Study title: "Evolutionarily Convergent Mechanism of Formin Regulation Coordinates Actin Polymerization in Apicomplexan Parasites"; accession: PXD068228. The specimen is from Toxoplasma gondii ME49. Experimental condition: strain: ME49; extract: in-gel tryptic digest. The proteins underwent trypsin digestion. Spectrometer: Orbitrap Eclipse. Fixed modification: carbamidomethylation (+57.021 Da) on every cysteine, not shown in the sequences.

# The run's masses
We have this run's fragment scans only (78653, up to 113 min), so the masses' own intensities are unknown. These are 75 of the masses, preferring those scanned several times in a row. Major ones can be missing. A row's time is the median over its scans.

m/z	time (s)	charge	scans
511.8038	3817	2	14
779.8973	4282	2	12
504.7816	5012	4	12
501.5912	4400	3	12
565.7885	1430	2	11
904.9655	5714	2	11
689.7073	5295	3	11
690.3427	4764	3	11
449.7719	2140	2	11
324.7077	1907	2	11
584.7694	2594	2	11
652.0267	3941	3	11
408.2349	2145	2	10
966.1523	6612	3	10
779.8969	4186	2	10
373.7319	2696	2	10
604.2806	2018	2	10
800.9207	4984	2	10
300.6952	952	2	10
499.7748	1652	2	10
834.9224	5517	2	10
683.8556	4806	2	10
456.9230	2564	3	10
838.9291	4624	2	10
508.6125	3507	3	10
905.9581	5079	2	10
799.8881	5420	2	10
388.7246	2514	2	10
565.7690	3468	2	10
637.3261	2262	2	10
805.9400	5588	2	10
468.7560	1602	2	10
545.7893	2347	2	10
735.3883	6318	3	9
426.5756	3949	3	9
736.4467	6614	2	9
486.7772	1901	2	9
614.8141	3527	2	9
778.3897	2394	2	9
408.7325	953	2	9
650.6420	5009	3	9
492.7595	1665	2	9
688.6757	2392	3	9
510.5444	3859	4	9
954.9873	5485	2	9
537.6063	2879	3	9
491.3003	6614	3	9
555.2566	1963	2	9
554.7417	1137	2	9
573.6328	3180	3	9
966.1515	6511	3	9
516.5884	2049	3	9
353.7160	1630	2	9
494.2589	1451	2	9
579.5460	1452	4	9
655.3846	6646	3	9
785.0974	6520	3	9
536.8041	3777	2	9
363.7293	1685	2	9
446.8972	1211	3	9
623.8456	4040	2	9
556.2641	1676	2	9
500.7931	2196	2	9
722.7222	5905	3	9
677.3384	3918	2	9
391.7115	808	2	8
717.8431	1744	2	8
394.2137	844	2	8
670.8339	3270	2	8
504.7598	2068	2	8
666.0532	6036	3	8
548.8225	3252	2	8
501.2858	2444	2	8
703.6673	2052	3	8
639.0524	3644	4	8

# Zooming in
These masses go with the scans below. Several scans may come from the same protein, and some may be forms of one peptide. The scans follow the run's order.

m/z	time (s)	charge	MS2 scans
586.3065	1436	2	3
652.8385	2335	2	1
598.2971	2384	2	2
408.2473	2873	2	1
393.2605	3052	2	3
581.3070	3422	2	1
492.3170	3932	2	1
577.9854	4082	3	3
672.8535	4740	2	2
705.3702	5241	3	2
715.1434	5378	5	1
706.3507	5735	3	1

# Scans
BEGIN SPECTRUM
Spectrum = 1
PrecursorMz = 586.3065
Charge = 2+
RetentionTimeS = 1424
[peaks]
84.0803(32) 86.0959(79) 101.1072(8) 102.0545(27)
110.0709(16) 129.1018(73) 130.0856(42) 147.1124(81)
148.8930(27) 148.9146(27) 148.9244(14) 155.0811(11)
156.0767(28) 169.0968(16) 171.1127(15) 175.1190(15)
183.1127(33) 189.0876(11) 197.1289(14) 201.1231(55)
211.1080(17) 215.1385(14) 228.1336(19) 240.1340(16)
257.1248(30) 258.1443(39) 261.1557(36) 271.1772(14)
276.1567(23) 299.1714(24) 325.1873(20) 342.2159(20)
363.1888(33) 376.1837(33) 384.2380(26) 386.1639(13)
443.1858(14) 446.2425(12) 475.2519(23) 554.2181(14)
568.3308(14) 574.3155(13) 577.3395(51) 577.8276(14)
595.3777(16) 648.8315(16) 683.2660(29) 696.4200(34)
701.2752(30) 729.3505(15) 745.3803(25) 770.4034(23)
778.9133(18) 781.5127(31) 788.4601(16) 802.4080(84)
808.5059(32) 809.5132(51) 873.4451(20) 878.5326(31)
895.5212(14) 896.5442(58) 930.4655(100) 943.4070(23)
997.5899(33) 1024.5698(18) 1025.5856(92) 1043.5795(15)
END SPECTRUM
Peptide matches:
1. AGLGAGGNVVDNK (99%)
Source protein: non-specific serine/threonine protein kinase (CDPK9, A0A125YFH6)
Assignments: 147.1124 (y1 +K), 261.1557 (y2 +N), 376.1837 (y3 +D), 475.2519 (y4 +V), 574.3155 (y5 +V), 745.3803 (y7 +GN), 802.4080 (y8 +G), 873.4451 (y9 +A), 930.4655 (y10 +G), 299.1714 (b4), 129.1018 (y1-H2O), 130.0856 (y1-NH3), 271.1772 (a4), 228.1336 (GLG internal), 84.0803 (immonium K-NH3), 86.0959 (immonium L/I), 101.1072 (immonium K)

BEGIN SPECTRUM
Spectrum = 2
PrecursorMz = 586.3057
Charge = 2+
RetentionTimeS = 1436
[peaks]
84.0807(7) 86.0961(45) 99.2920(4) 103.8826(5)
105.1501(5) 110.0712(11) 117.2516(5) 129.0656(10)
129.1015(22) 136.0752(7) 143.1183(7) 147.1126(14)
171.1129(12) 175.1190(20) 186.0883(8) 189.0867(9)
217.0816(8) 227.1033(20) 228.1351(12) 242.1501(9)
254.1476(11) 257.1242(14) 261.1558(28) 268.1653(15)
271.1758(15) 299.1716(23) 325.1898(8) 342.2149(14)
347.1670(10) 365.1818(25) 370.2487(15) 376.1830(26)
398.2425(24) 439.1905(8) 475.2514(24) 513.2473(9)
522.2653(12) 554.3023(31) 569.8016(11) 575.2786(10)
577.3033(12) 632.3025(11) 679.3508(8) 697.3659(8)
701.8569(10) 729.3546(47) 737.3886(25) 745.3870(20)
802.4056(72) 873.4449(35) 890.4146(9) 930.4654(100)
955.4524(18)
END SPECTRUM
The same precursor as scan 1 and at about the same time. Recurring here: that scan's y1, y2, y3, y4, y7, y8, y9 and y10.
Peptide matches:
1. AGLGAGGNVVDNK (99%)
Source protein: non-specific serine/threonine protein kinase (CDPK9, A0A125YFH6)
Assignments: 147.1126 (y1 +K), 261.1558 (y2 +N), 376.1830 (y3 +D), 475.2514 (y4 +V), 745.3870 (y7 +GNV), 802.4056 (y8 +G), 873.4449 (y9 +A), 930.4654 (y10 +G), 129.0656 (b2 +AG), 242.1501 (b3 +L), 299.1716 (b4 +G), 697.3659 (b9), 129.1015 (y1-H2O), 679.3508 (b9-H2O), 271.1758 (a4), 577.3033 (parent-H2O++), 143.1183 (GL-CO internal), 171.1129 (GL internal), 186.0883 (GAG internal), 228.1351 (GLG internal), 84.0807 (immonium K-NH3), 86.0961 (immonium L/I)

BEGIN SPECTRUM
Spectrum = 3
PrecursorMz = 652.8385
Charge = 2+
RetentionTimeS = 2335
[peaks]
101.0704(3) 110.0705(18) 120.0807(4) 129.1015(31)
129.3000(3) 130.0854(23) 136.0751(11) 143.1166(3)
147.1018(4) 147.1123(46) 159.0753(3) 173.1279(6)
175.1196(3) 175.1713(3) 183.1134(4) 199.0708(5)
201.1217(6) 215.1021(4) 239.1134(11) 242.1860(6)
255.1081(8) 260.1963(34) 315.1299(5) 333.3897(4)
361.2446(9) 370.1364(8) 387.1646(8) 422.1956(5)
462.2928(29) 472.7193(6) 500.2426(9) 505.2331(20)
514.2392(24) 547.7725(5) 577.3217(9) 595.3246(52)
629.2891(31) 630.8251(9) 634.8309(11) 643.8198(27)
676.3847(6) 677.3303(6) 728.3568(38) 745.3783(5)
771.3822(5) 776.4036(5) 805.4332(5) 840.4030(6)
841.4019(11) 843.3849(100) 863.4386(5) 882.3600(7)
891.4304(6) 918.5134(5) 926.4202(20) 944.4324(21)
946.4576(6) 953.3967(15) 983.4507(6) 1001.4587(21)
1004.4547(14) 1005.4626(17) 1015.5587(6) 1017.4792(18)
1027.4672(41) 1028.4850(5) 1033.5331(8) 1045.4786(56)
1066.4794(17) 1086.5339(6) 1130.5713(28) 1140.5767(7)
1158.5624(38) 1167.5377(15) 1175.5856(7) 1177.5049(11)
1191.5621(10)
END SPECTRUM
Peptide matches:
1. AGAEEGEAKTTLK (90%)
Source protein: Cullin family profile domain-containing protein (TGRH88_026480, A0A7J6KAV7)
Assignments: 147.1123 (y1 +K), 260.1963 (y2 +L), 361.2446 (y3 +T), 462.2928 (y4 +T), 843.3849 (b9), 422.1956 (b9++), 944.4324 (b10 +T), 472.7193 (b10++), 1045.4786 (b11 +T), 1158.5624 (b12 +L), 129.1015 (y1-H2O), 130.0854 (y1-NH3), 242.1860 (y2-H2O), 926.4202 (b10-H2O), 1027.4672 (b11-H2O), 514.2392 (b11-H2O++), 101.0704 (a2), 1017.4792 (a11), 1130.5713 (a12)

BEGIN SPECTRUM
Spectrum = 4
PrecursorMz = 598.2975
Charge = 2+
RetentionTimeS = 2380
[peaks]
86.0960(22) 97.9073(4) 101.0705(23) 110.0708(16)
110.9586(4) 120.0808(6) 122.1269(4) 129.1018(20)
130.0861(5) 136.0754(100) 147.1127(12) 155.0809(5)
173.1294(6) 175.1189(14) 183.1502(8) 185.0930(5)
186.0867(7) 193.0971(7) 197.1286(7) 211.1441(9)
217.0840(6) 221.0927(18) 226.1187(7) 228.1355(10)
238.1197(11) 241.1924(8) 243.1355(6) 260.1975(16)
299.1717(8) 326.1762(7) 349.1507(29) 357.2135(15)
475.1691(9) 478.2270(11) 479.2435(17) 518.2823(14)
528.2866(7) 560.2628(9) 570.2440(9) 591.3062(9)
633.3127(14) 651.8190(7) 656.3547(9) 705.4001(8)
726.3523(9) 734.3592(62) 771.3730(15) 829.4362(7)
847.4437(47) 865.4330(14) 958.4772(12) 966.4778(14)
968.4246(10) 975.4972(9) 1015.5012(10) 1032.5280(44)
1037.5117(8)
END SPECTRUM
Peptide matches:
1. YGQLTDEELK (99%)
Source protein: non-specific serine/threonine protein kinase (CDPK9, A0A125YFH6)
Assignments: 147.1127 (y1 +K), 260.1975 (y2 +L), 518.2823 (y4 +EE), 633.3127 (y5 +D), 734.3592 (y6 +T), 847.4437 (y7 +L), 975.4972 (y8 +Q), 1032.5280 (y9 +G), 221.0927 (b2 +YG), 349.1507 (b3 +Q), 129.1018 (y1-H2O), 130.0861 (y1-NH3), 829.4362 (y7-H2O), 958.4772 (y8-NH3), 479.2435 (y8-H2O++), 1015.5012 (y9-NH3), 193.0971 (a2), 186.0867 (GQ internal), 217.0840 (TD internal), 243.1355 (EL internal), 299.1717 (GQL internal), 475.1691 (TDEE internal), 86.0960 (immonium L/I), 101.0705 (immonium Q), 136.0754 (immonium Y)

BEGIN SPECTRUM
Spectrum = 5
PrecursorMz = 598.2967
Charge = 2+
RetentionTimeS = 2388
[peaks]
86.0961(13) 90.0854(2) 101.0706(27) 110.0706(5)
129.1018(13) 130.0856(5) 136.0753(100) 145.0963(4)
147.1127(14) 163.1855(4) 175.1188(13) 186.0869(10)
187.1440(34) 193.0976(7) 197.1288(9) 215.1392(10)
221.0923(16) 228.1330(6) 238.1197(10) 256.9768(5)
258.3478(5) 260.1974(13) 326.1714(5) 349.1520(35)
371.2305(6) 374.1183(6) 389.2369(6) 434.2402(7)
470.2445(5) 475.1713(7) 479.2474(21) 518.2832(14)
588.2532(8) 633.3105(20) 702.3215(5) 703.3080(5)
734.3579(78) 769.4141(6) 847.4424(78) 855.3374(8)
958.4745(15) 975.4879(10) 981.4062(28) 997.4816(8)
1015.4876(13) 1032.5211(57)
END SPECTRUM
The same precursor as scan 4 and at about the same time. Shared peaks include that scan's b3, y1, y2, y4, y5, y6, y7 and y9.
Peptide matches:
1. YGQLTDEELK (99%)
Source protein: non-specific serine/threonine protein kinase (CDPK9, A0A125YFH6)
Assignments: 147.1127 (y1 +K), 260.1974 (y2 +L), 389.2369 (y3 +E), 518.2832 (y4 +E), 633.3105 (y5 +D), 734.3579 (y6 +T), 847.4424 (y7 +L), 1032.5211 (y9 +GQ), 221.0923 (b2 +YG), 349.1520 (b3 +Q), 129.1018 (y1-H2O), 130.0856 (y1-NH3), 371.2305 (y3-H2O), 958.4745 (y8-NH3), 479.2474 (y8-H2O++), 1015.4876 (y9-NH3), 193.0976 (a2), 186.0869 (GQ internal), 187.1440 (LT-CO internal), 197.1288 (LT-H2O internal), 215.1392 (LT internal), 374.1183 (DEE internal), 475.1713 (TDEE internal), 86.0961 (immonium L/I), 101.0706 (immonium Q), 136.0753 (immonium Y)

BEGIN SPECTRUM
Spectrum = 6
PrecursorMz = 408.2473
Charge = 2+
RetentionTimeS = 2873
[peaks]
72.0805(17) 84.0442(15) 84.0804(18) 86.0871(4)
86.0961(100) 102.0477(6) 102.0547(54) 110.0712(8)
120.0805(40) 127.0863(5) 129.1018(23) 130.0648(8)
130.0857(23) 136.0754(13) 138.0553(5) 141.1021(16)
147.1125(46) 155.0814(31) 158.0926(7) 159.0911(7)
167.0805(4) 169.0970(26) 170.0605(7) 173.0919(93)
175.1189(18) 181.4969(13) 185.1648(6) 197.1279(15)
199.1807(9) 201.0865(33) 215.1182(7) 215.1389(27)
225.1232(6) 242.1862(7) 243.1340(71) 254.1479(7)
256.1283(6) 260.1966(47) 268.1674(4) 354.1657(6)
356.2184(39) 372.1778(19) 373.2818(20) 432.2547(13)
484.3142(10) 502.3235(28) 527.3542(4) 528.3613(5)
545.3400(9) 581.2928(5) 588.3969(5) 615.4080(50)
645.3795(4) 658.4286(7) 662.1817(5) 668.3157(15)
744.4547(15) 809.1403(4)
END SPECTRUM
Peptide matches:
1. AEIELLK (99%)
Source protein: non-specific serine/threonine protein kinase (CDPK9, A0A125YFH6)
Assignments: 147.1125 (y1 +K), 260.1966 (y2 +L), 373.2818 (y3 +L), 502.3235 (y4 +E), 615.4080 (y5 +I), 744.4547 (y6 +E), 201.0865 (b2 +AE), 129.1018 (y1-H2O), 130.0857 (y1-NH3), 242.1862 (y2-H2O), 484.3142 (y4-H2O), 173.0919 (a2), 215.1389 (EI-CO internal), 225.1232 (EI-H2O internal), 243.1340 (EI internal), 354.1657 (EIE-H2O internal), 356.2184 (IEL internal), 372.1778 (EIE internal), 84.0442 (immonium E-H2O), 84.0804 (immonium K-NH3), 86.0961 (immonium L/I), 102.0547 (immonium E)

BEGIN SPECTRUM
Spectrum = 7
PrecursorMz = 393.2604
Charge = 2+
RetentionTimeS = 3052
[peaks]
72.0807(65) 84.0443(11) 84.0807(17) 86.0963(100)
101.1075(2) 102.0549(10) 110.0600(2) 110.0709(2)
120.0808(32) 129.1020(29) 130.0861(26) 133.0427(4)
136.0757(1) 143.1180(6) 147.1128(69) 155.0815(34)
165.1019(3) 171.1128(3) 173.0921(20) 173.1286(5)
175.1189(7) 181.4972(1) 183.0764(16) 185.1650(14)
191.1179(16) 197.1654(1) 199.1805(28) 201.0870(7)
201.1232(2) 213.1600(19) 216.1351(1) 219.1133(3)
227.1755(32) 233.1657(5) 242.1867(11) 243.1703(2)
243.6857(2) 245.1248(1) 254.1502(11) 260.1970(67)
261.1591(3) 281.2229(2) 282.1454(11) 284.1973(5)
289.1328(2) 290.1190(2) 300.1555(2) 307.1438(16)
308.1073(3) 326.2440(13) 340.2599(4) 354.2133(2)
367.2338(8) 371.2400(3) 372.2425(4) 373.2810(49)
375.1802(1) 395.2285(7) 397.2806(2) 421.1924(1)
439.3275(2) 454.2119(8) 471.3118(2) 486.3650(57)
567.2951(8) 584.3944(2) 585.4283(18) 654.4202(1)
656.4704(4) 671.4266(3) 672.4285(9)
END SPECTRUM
Peptide matches:
1. EGLLLLK (55%)
2. EAVLLLK (20%)
Assignments (best match): 147.1128 (y1 +K), 260.1970 (y2 +L), 373.2810 (y3 +L), 486.3650 (y4 +L), 243.6857 (y4++), 656.4704 (y6 +GL), 300.1555 (b3 +EGL), 129.1020 (y1-H2O), 130.0861 (y1-NH3), 242.1867 (y2-H2O), 243.1703 (y2-NH3), 282.1454 (b3-H2O), 395.2285 (b4-H2O), 102.0549 (a1), 143.1180 (GL-CO internal), 171.1128 (GL internal), 199.1805 (LL-CO internal), 227.1755 (LL internal), 284.1973 (GLL internal), 340.2599 (LLL internal), 397.2806 (GLLL internal), 84.0443 (immonium E-H2O), 84.0807 (immonium K-NH3), 86.0963 (immonium L/I), 101.1075 (immonium K)

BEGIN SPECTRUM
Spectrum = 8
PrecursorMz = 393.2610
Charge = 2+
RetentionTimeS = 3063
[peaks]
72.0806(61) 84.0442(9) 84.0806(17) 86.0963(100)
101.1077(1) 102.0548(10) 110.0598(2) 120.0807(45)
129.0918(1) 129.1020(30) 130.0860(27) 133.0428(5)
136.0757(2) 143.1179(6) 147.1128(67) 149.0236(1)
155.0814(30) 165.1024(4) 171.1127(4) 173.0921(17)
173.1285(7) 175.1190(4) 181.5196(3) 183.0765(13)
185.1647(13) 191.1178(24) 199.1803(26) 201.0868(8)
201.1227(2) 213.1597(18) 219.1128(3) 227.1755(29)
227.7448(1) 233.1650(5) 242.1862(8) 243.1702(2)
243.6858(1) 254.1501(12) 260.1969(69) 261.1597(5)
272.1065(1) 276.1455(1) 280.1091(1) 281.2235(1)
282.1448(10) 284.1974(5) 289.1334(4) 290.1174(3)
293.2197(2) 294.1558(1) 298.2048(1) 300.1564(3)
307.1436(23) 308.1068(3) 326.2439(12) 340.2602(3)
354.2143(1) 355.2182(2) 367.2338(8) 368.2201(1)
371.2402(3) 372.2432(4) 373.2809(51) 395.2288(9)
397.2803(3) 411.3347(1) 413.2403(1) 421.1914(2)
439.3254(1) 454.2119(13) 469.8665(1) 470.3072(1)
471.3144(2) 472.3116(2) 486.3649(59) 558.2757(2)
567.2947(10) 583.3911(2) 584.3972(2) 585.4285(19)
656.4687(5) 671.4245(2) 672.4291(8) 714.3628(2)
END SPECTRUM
Peptide matches:
1. EAVLLLK (35%)
2. EGLLLLK (30%)
Assignments (best match): 147.1128 (y1 +K), 260.1969 (y2 +L), 373.2809 (y3 +L), 486.3649 (y4 +L), 243.6858 (y4++), 585.4285 (y5 +V), 293.2197 (y5++), 656.4687 (y6 +A), 201.0868 (b2 +EA), 300.1564 (b3 +V), 413.2403 (b4 +L), 129.1020 (y1-H2O), 130.0860 (y1-NH3), 242.1862 (y2-H2O), 243.1702 (y2-NH3), 183.0765 (b2-H2O), 282.1448 (b3-H2O), 395.2288 (b4-H2O), 102.0548 (a1), 173.0921 (a2), 143.1179 (AV-CO internal), 171.1127 (AV internal), 185.1647 (VL-CO internal), 199.1803 (LL-CO internal), 213.1597 (VL internal), 227.1755 (LL internal), 284.1974 (AVL internal), 326.2439 (VLL internal), 340.2602 (LLL internal), 397.2803 (AVLL internal), 439.3254 (VLLL internal), 72.0806 (immonium V), 84.0442 (immonium E-H2O), 84.0806 (immonium K-NH3), 86.0963 (immonium L/I), 101.1077 (immonium K)

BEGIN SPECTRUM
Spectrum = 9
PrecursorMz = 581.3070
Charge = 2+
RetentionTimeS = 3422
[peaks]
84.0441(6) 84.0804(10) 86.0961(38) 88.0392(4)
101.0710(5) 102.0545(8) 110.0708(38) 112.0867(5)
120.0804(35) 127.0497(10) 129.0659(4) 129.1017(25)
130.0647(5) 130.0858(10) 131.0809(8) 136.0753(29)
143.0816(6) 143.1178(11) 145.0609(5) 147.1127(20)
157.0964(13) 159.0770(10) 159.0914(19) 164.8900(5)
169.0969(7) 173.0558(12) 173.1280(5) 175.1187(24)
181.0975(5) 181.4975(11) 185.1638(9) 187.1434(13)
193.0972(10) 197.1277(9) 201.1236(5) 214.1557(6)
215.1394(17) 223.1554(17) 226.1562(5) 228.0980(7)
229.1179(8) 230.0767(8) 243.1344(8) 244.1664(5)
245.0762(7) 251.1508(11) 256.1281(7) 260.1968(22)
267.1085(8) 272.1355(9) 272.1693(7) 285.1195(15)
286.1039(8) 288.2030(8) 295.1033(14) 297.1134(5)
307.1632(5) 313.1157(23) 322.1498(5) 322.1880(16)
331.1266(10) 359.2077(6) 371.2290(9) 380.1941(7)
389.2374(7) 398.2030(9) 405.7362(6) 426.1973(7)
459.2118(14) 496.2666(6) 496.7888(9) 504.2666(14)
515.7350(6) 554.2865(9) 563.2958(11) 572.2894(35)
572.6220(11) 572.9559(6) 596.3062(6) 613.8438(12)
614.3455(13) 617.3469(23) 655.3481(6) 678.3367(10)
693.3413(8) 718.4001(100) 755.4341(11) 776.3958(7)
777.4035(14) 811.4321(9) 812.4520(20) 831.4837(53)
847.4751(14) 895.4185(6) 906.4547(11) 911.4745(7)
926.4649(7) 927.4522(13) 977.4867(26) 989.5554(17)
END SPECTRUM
Peptide matches:
1. GDGTITIDELK (90%)
Source protein: non-specific serine/threonine protein kinase (CDPK9, A0A125YFH6)
Assignments: 147.1127 (y1 +K), 260.1968 (y2 +L), 389.2374 (y3 +E), 504.2666 (y4 +D), 617.3469 (y5 +I), 718.4001 (y6 +T), 831.4837 (y7 +I), 989.5554 (y9 +GT), 173.0558 (b2 +GD), 230.0767 (b3 +G), 331.1266 (b4 +T), 129.1017 (y1-H2O), 130.0858 (y1-NH3), 371.2290 (y3-H2O), 313.1157 (b4-H2O), 426.1973 (b5-H2O), 145.0609 (a2), 459.2118 (TIDE internal), 84.0441 (immonium E-H2O), 84.0804 (immonium K-NH3), 86.0961 (immonium L/I), 88.0392 (immonium D), 102.0545 (immonium E)

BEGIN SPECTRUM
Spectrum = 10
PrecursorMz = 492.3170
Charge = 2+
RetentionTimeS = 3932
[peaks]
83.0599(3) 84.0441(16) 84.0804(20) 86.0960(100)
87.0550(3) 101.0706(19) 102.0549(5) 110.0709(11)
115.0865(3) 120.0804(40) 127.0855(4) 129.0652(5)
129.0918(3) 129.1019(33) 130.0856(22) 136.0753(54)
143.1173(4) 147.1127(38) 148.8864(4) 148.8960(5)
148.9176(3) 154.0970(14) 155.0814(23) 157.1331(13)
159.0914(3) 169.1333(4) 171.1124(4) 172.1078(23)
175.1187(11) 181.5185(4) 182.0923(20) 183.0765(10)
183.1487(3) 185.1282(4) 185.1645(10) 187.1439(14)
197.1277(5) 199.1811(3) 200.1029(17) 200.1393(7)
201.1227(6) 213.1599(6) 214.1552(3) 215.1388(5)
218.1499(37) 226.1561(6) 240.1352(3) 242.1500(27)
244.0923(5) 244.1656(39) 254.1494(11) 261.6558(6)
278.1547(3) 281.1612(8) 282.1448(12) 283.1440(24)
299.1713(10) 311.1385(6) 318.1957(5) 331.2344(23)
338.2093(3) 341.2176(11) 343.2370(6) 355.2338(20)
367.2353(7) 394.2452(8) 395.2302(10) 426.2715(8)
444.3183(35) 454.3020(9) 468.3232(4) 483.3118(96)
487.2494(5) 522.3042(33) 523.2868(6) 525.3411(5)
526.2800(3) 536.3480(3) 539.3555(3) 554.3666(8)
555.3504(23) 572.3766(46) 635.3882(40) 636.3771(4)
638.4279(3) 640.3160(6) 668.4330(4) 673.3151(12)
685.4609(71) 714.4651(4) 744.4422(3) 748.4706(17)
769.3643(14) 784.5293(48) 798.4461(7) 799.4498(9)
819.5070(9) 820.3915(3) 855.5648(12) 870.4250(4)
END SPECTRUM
Peptide matches:
1. QAVLQLLAK (99%)
Source protein: non-specific serine/threonine protein kinase (CDPK9, A0A125YFH6)
Assignments: 147.1127 (y1 +K), 218.1499 (y2 +A), 331.2344 (y3 +L), 444.3183 (y4 +L), 572.3766 (y5 +Q), 685.4609 (y6 +L), 343.2370 (y6++), 784.5293 (y7 +V), 855.5648 (y8 +A), 200.1029 (b2 +QA), 299.1713 (b3 +V), 129.1019 (y1-H2O), 130.0856 (y1-NH3), 200.1393 (y2-H2O), 201.1227 (y2-NH3), 555.3504 (y5-NH3), 668.4330 (y6-NH3), 182.0923 (b2-H2O), 183.0765 (b2-NH3), 281.1612 (b3-H2O), 282.1448 (b3-NH3), 394.2452 (b4-H2O), 395.2302 (b4-NH3), 522.3042 (b5-H2O), 523.2868 (b5-NH3), 635.3882 (b6-H2O), 636.3771 (b6-NH3), 748.4706 (b7-H2O), 819.5070 (b8-H2O), 101.0706 (a1), 172.1078 (a2), 483.3118 (parent-H2O++), 143.1173 (AV-CO internal), 157.1331 (LA-CO internal), 171.1124 (AV internal), 185.1282 (LA internal), 185.1645 (VL-CO internal), 213.1599 (VL internal), 214.1552 (LQ-CO internal), 242.1500 (LQ internal), 341.2176 (VLQ internal), 355.2338 (LQL internal), 426.2715 (QLLA internal), 454.3020 (VLQL internal), 84.0441 (immonium Q-NH3), 84.0804 (immonium K-NH3), 86.0960 (immonium L/I)

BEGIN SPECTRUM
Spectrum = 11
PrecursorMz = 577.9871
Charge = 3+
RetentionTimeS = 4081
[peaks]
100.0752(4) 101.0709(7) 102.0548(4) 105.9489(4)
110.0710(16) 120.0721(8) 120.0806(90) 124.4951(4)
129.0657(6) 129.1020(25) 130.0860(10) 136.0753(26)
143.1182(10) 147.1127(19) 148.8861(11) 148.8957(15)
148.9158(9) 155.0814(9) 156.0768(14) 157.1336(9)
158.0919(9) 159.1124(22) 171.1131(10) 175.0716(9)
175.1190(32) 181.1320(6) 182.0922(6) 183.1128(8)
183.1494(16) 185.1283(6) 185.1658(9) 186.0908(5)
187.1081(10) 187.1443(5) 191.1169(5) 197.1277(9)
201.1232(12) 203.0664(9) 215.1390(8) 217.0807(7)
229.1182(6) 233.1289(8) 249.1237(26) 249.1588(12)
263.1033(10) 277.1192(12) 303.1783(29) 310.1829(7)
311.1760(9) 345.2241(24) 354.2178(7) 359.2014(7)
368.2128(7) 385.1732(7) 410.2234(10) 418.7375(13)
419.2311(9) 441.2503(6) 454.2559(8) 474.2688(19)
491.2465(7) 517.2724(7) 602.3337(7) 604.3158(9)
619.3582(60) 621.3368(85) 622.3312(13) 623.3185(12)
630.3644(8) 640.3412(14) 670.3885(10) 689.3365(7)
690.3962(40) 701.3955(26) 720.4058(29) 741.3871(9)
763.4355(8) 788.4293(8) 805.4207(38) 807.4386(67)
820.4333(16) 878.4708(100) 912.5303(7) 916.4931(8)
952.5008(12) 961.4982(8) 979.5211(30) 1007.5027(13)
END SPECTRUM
Peptide matches:
1. QAKPSQLTASVFEGLR (99%)
Source protein: non-specific serine/threonine protein kinase (CDPK9, A0A125YFH6)
Assignments: 175.1190 (y1 +R), 345.2241 (y3 +GL), 474.2688 (y4 +E), 621.3368 (y5 +F), 311.1760 (y5++), 720.4058 (y6 +V), 807.4386 (y7 +S), 878.4708 (y8 +A), 979.5211 (y9 +T), 640.3412 (b6), 158.0919 (y1-NH3), 604.3158 (y5-NH3), 182.0922 (b2-H2O), 622.3312 (b6-H2O), 623.3185 (b6-NH3), 368.2128 (b7-H2O++), 418.7375 (b8-H2O++), 419.2311 (b8-NH3++), 454.2559 (b9-H2O++), 101.0709 (a1), 143.1182 (GL-CO internal), 159.1124 (SV-CO internal), 171.1131 (GL internal), 187.1081 (SV internal), 187.1443 (LT-CO internal), 197.1277 (LT-H2O internal), 215.1390 (LT internal), 249.1237 (FE-CO internal), 277.1192 (FE internal), 102.0548 (immonium E), 120.0806 (immonium F)

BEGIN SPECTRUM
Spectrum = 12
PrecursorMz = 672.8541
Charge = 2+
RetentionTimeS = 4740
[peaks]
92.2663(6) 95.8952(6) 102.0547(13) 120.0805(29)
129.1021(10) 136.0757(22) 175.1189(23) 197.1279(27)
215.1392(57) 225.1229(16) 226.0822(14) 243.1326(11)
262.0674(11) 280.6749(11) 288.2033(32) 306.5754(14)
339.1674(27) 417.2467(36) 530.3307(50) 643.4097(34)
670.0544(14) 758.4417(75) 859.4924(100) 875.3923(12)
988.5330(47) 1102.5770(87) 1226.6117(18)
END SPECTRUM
Peptide matches:
1. ELNETDILELR (99%)
Source protein: non-specific serine/threonine protein kinase (CDPK9, A0A125YFH6)
Assignments: 175.1189 (y1 +R), 288.2033 (y2 +L), 417.2467 (y3 +E), 530.3307 (y4 +L), 643.4097 (y5 +I), 758.4417 (y6 +D), 859.4924 (y7 +T), 988.5330 (y8 +E), 1102.5770 (y9 +N), 243.1326 (b2 +EL), 225.1229 (b2-H2O), 339.1674 (b3-H2O), 102.0547 (a1), 215.1392 (a2)

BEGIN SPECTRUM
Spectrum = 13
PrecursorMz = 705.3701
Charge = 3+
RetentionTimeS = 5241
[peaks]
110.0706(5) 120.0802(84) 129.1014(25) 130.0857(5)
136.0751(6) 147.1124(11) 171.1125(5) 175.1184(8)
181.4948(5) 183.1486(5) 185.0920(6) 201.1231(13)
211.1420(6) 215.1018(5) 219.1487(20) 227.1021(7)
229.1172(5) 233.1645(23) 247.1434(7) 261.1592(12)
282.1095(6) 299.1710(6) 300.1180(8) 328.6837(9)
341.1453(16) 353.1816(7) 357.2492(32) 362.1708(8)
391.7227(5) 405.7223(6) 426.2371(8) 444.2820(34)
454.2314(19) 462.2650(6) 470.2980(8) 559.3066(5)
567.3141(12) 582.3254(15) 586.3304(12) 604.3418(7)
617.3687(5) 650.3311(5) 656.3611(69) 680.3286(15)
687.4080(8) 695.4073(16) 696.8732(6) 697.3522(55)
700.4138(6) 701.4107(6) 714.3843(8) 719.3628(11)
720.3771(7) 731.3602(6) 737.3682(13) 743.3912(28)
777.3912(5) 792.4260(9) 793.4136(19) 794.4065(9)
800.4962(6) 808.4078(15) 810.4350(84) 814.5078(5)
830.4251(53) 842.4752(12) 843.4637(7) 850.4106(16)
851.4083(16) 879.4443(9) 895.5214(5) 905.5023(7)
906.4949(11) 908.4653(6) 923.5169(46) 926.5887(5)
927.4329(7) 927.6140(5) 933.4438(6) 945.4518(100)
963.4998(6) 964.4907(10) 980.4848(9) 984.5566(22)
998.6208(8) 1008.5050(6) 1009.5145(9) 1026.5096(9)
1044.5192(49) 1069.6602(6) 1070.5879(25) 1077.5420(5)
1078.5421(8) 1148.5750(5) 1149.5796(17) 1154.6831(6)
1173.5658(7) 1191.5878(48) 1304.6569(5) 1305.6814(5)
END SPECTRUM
Peptide matches:
1. DLKPENILFVDSSPDSPIK (99%)
Source protein: non-specific serine/threonine protein kinase (CDPK9, A0A125YFH6)
Assignments: 147.1124 (y1 +K), 357.2492 (y3 +PI), 444.2820 (y4 +S), 559.3066 (y5 +D), 656.3611 (y6 +P), 328.6837 (y6++), 743.3912 (y7 +S), 830.4251 (y8 +S), 945.4518 (y9 +D), 1044.5192 (y10 +V), 1191.5878 (y11 +F), 229.1172 (b2 +DL), 697.3522 (b6), 810.4350 (b7 +I), 405.7223 (b7++), 923.5169 (b8 +L), 462.2650 (b8++), 1070.5879 (b9 +F), 129.1014 (y1-H2O), 130.0857 (y1-NH3), 927.4329 (y9-H2O), 1026.5096 (y10-H2O), 1173.5658 (y11-H2O), 680.3286 (b6-NH3), 792.4260 (b7-H2O), 793.4136 (b7-NH3), 905.5023 (b8-H2O), 906.4949 (b8-NH3), 201.1231 (a2), 895.5214 (a8), 183.1486 (PI-CO internal), 185.0920 (SP internal), 211.1420 (PI internal), 215.1018 (VD internal), 219.1487 (FV-CO internal), 227.1021 (PE internal), 247.1434 (FV internal), 282.1095 (SPD-H2O internal), 300.1180 (SPD internal), 341.1453 (PEN internal), 362.1708 (FVD internal), 454.2314 (PENI internal), 567.3141 (PENIL internal), 714.3843 (PENILF internal), 120.0802 (immonium F)
Apparently also in the isolation window: FLANLMDLTTNR, charge 2, m/z 704.86; its peaks: 175.1184 (y1), 261.1592 (b2), 604.3418 (y5), 719.3628 (y6), 850.4106 (y7), 1077.5420 (y9), 1148.5750 (y10)

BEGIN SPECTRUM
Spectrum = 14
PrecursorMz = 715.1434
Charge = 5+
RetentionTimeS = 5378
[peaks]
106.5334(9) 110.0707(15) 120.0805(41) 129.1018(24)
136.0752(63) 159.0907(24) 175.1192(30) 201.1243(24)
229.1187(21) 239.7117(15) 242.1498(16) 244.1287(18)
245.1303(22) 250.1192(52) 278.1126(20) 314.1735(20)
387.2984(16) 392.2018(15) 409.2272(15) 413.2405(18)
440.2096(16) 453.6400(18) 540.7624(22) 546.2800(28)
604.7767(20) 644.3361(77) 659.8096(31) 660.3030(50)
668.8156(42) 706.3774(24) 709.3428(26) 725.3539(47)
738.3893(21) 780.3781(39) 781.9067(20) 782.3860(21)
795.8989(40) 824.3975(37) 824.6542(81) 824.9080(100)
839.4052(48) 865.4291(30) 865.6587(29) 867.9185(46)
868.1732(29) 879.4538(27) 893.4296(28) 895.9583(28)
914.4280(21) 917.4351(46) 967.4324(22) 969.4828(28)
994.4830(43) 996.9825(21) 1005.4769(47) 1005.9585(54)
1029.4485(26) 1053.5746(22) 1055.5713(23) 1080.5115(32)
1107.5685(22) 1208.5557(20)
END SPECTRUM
Peptide matches:
1. NYDLDRDGEIDKEAFIDILQQYHAYHYAR (99%)
Source protein: non-specific serine/threonine protein kinase (CDPK9, A0A125YFH6)
Assignments: 175.1192 (y1 +R), 409.2272 (y3 +YA), 546.2800 (y4 +H), 709.3428 (y5 +Y), 780.3781 (y6 +A), 917.4351 (y7 +H), 1080.5115 (y8 +Y), 540.7624 (y8++), 1208.5557 (y9 +Q), 604.7767 (y9++), 668.8156 (y10++ +Q), 725.3539 (y11++ +L), 781.9067 (y12++ +I), 839.4052 (y13++ +D), 895.9583 (y14++ +I), 969.4828 (y15++ +F), 278.1126 (b2 +NY), 1005.4769 (b17++), 660.3030 (y10-NH3++), 250.1192 (a2), 201.1243 (DL-CO internal), 229.1187 (DL internal), 242.1498 (LQ internal), 244.1287 (DK internal), 110.0707 (immonium H), 120.0805 (immonium F), 136.0752 (immonium Y)

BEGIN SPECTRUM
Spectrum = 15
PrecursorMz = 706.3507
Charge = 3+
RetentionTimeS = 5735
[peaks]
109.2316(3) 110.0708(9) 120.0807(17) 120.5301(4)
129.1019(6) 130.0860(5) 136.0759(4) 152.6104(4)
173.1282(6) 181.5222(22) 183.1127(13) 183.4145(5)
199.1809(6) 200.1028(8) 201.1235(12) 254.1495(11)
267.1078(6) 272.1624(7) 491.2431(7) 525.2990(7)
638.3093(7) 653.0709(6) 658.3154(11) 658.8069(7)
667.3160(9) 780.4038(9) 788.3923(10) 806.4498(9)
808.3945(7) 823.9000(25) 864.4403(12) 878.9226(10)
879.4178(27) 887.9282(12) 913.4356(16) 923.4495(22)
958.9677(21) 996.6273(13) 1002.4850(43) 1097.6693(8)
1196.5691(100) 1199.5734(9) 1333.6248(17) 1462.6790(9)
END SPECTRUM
Peptide matches:
1. LSAAQALEHPWFQFMQGR (99%)
Source protein: non-specific serine/threonine protein kinase (CDPK9, A0A125YFH6)
Assignments: 491.2431 (y4), 638.3093 (y5 +F), 913.4356 (y7 +FQ), 1196.5691 (y9 +PW), 1333.6248 (y10 +H), 667.3160 (y10++), 1462.6790 (y11 +E), 823.9000 (y13++ +AL), 887.9282 (y14++ +Q), 923.4495 (y15++ +A), 958.9677 (y16++ +A), 1002.4850 (y17++ +S), 201.1235 (b2 +LS), 272.1624 (b3 +A), 879.4178 (b15++), 658.8069 (y10-NH3++), 878.9226 (y14-H2O++), 183.1127 (b2-H2O), 254.1495 (b3-H2O), 173.1282 (a2), 200.1028 (AQ internal), 267.1078 (EH internal), 110.0708 (immonium H), 120.0807 (immonium F)

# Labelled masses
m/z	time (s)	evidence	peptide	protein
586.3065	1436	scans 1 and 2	AGLGAGGNVVDNK	CDPK9
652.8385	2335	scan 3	AGAEEGEAKTTLK	Cullin family profile domain-containing protein (A0A7J6KAV7)
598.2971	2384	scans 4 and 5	YGQLTDEELK	CDPK9
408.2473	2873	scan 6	AEIELLK	CDPK9
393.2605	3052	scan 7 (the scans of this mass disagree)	EGLLLLK (uncertain)	-
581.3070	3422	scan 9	GDGTITIDELK	CDPK9
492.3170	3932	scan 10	QAVLQLLAK	CDPK9
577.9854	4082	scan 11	QAKPSQLTASVFEGLR	CDPK9
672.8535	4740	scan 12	ELNETDILELR	CDPK9
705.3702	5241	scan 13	DLKPENILFVDSSPDSPIK	CDPK9
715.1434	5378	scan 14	NYDLDRDGEIDKEAFIDILQQYHAYHYAR	CDPK9
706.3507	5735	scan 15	LSAAQALEHPWFQFMQGR	CDPK9

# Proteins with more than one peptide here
- Scans 1, 2, 4, 5, 6, 9, 10, 11, 12, 13, 14 and 15: 10 peptides of non-specific serine/threonine protein kinase (CDPK9, A0A125YFH6). These scans cover residues 79-107, 146-158, 227-233, 308-326, 470-503, 513-532, 542-552 and 632-641 of its 666 residues.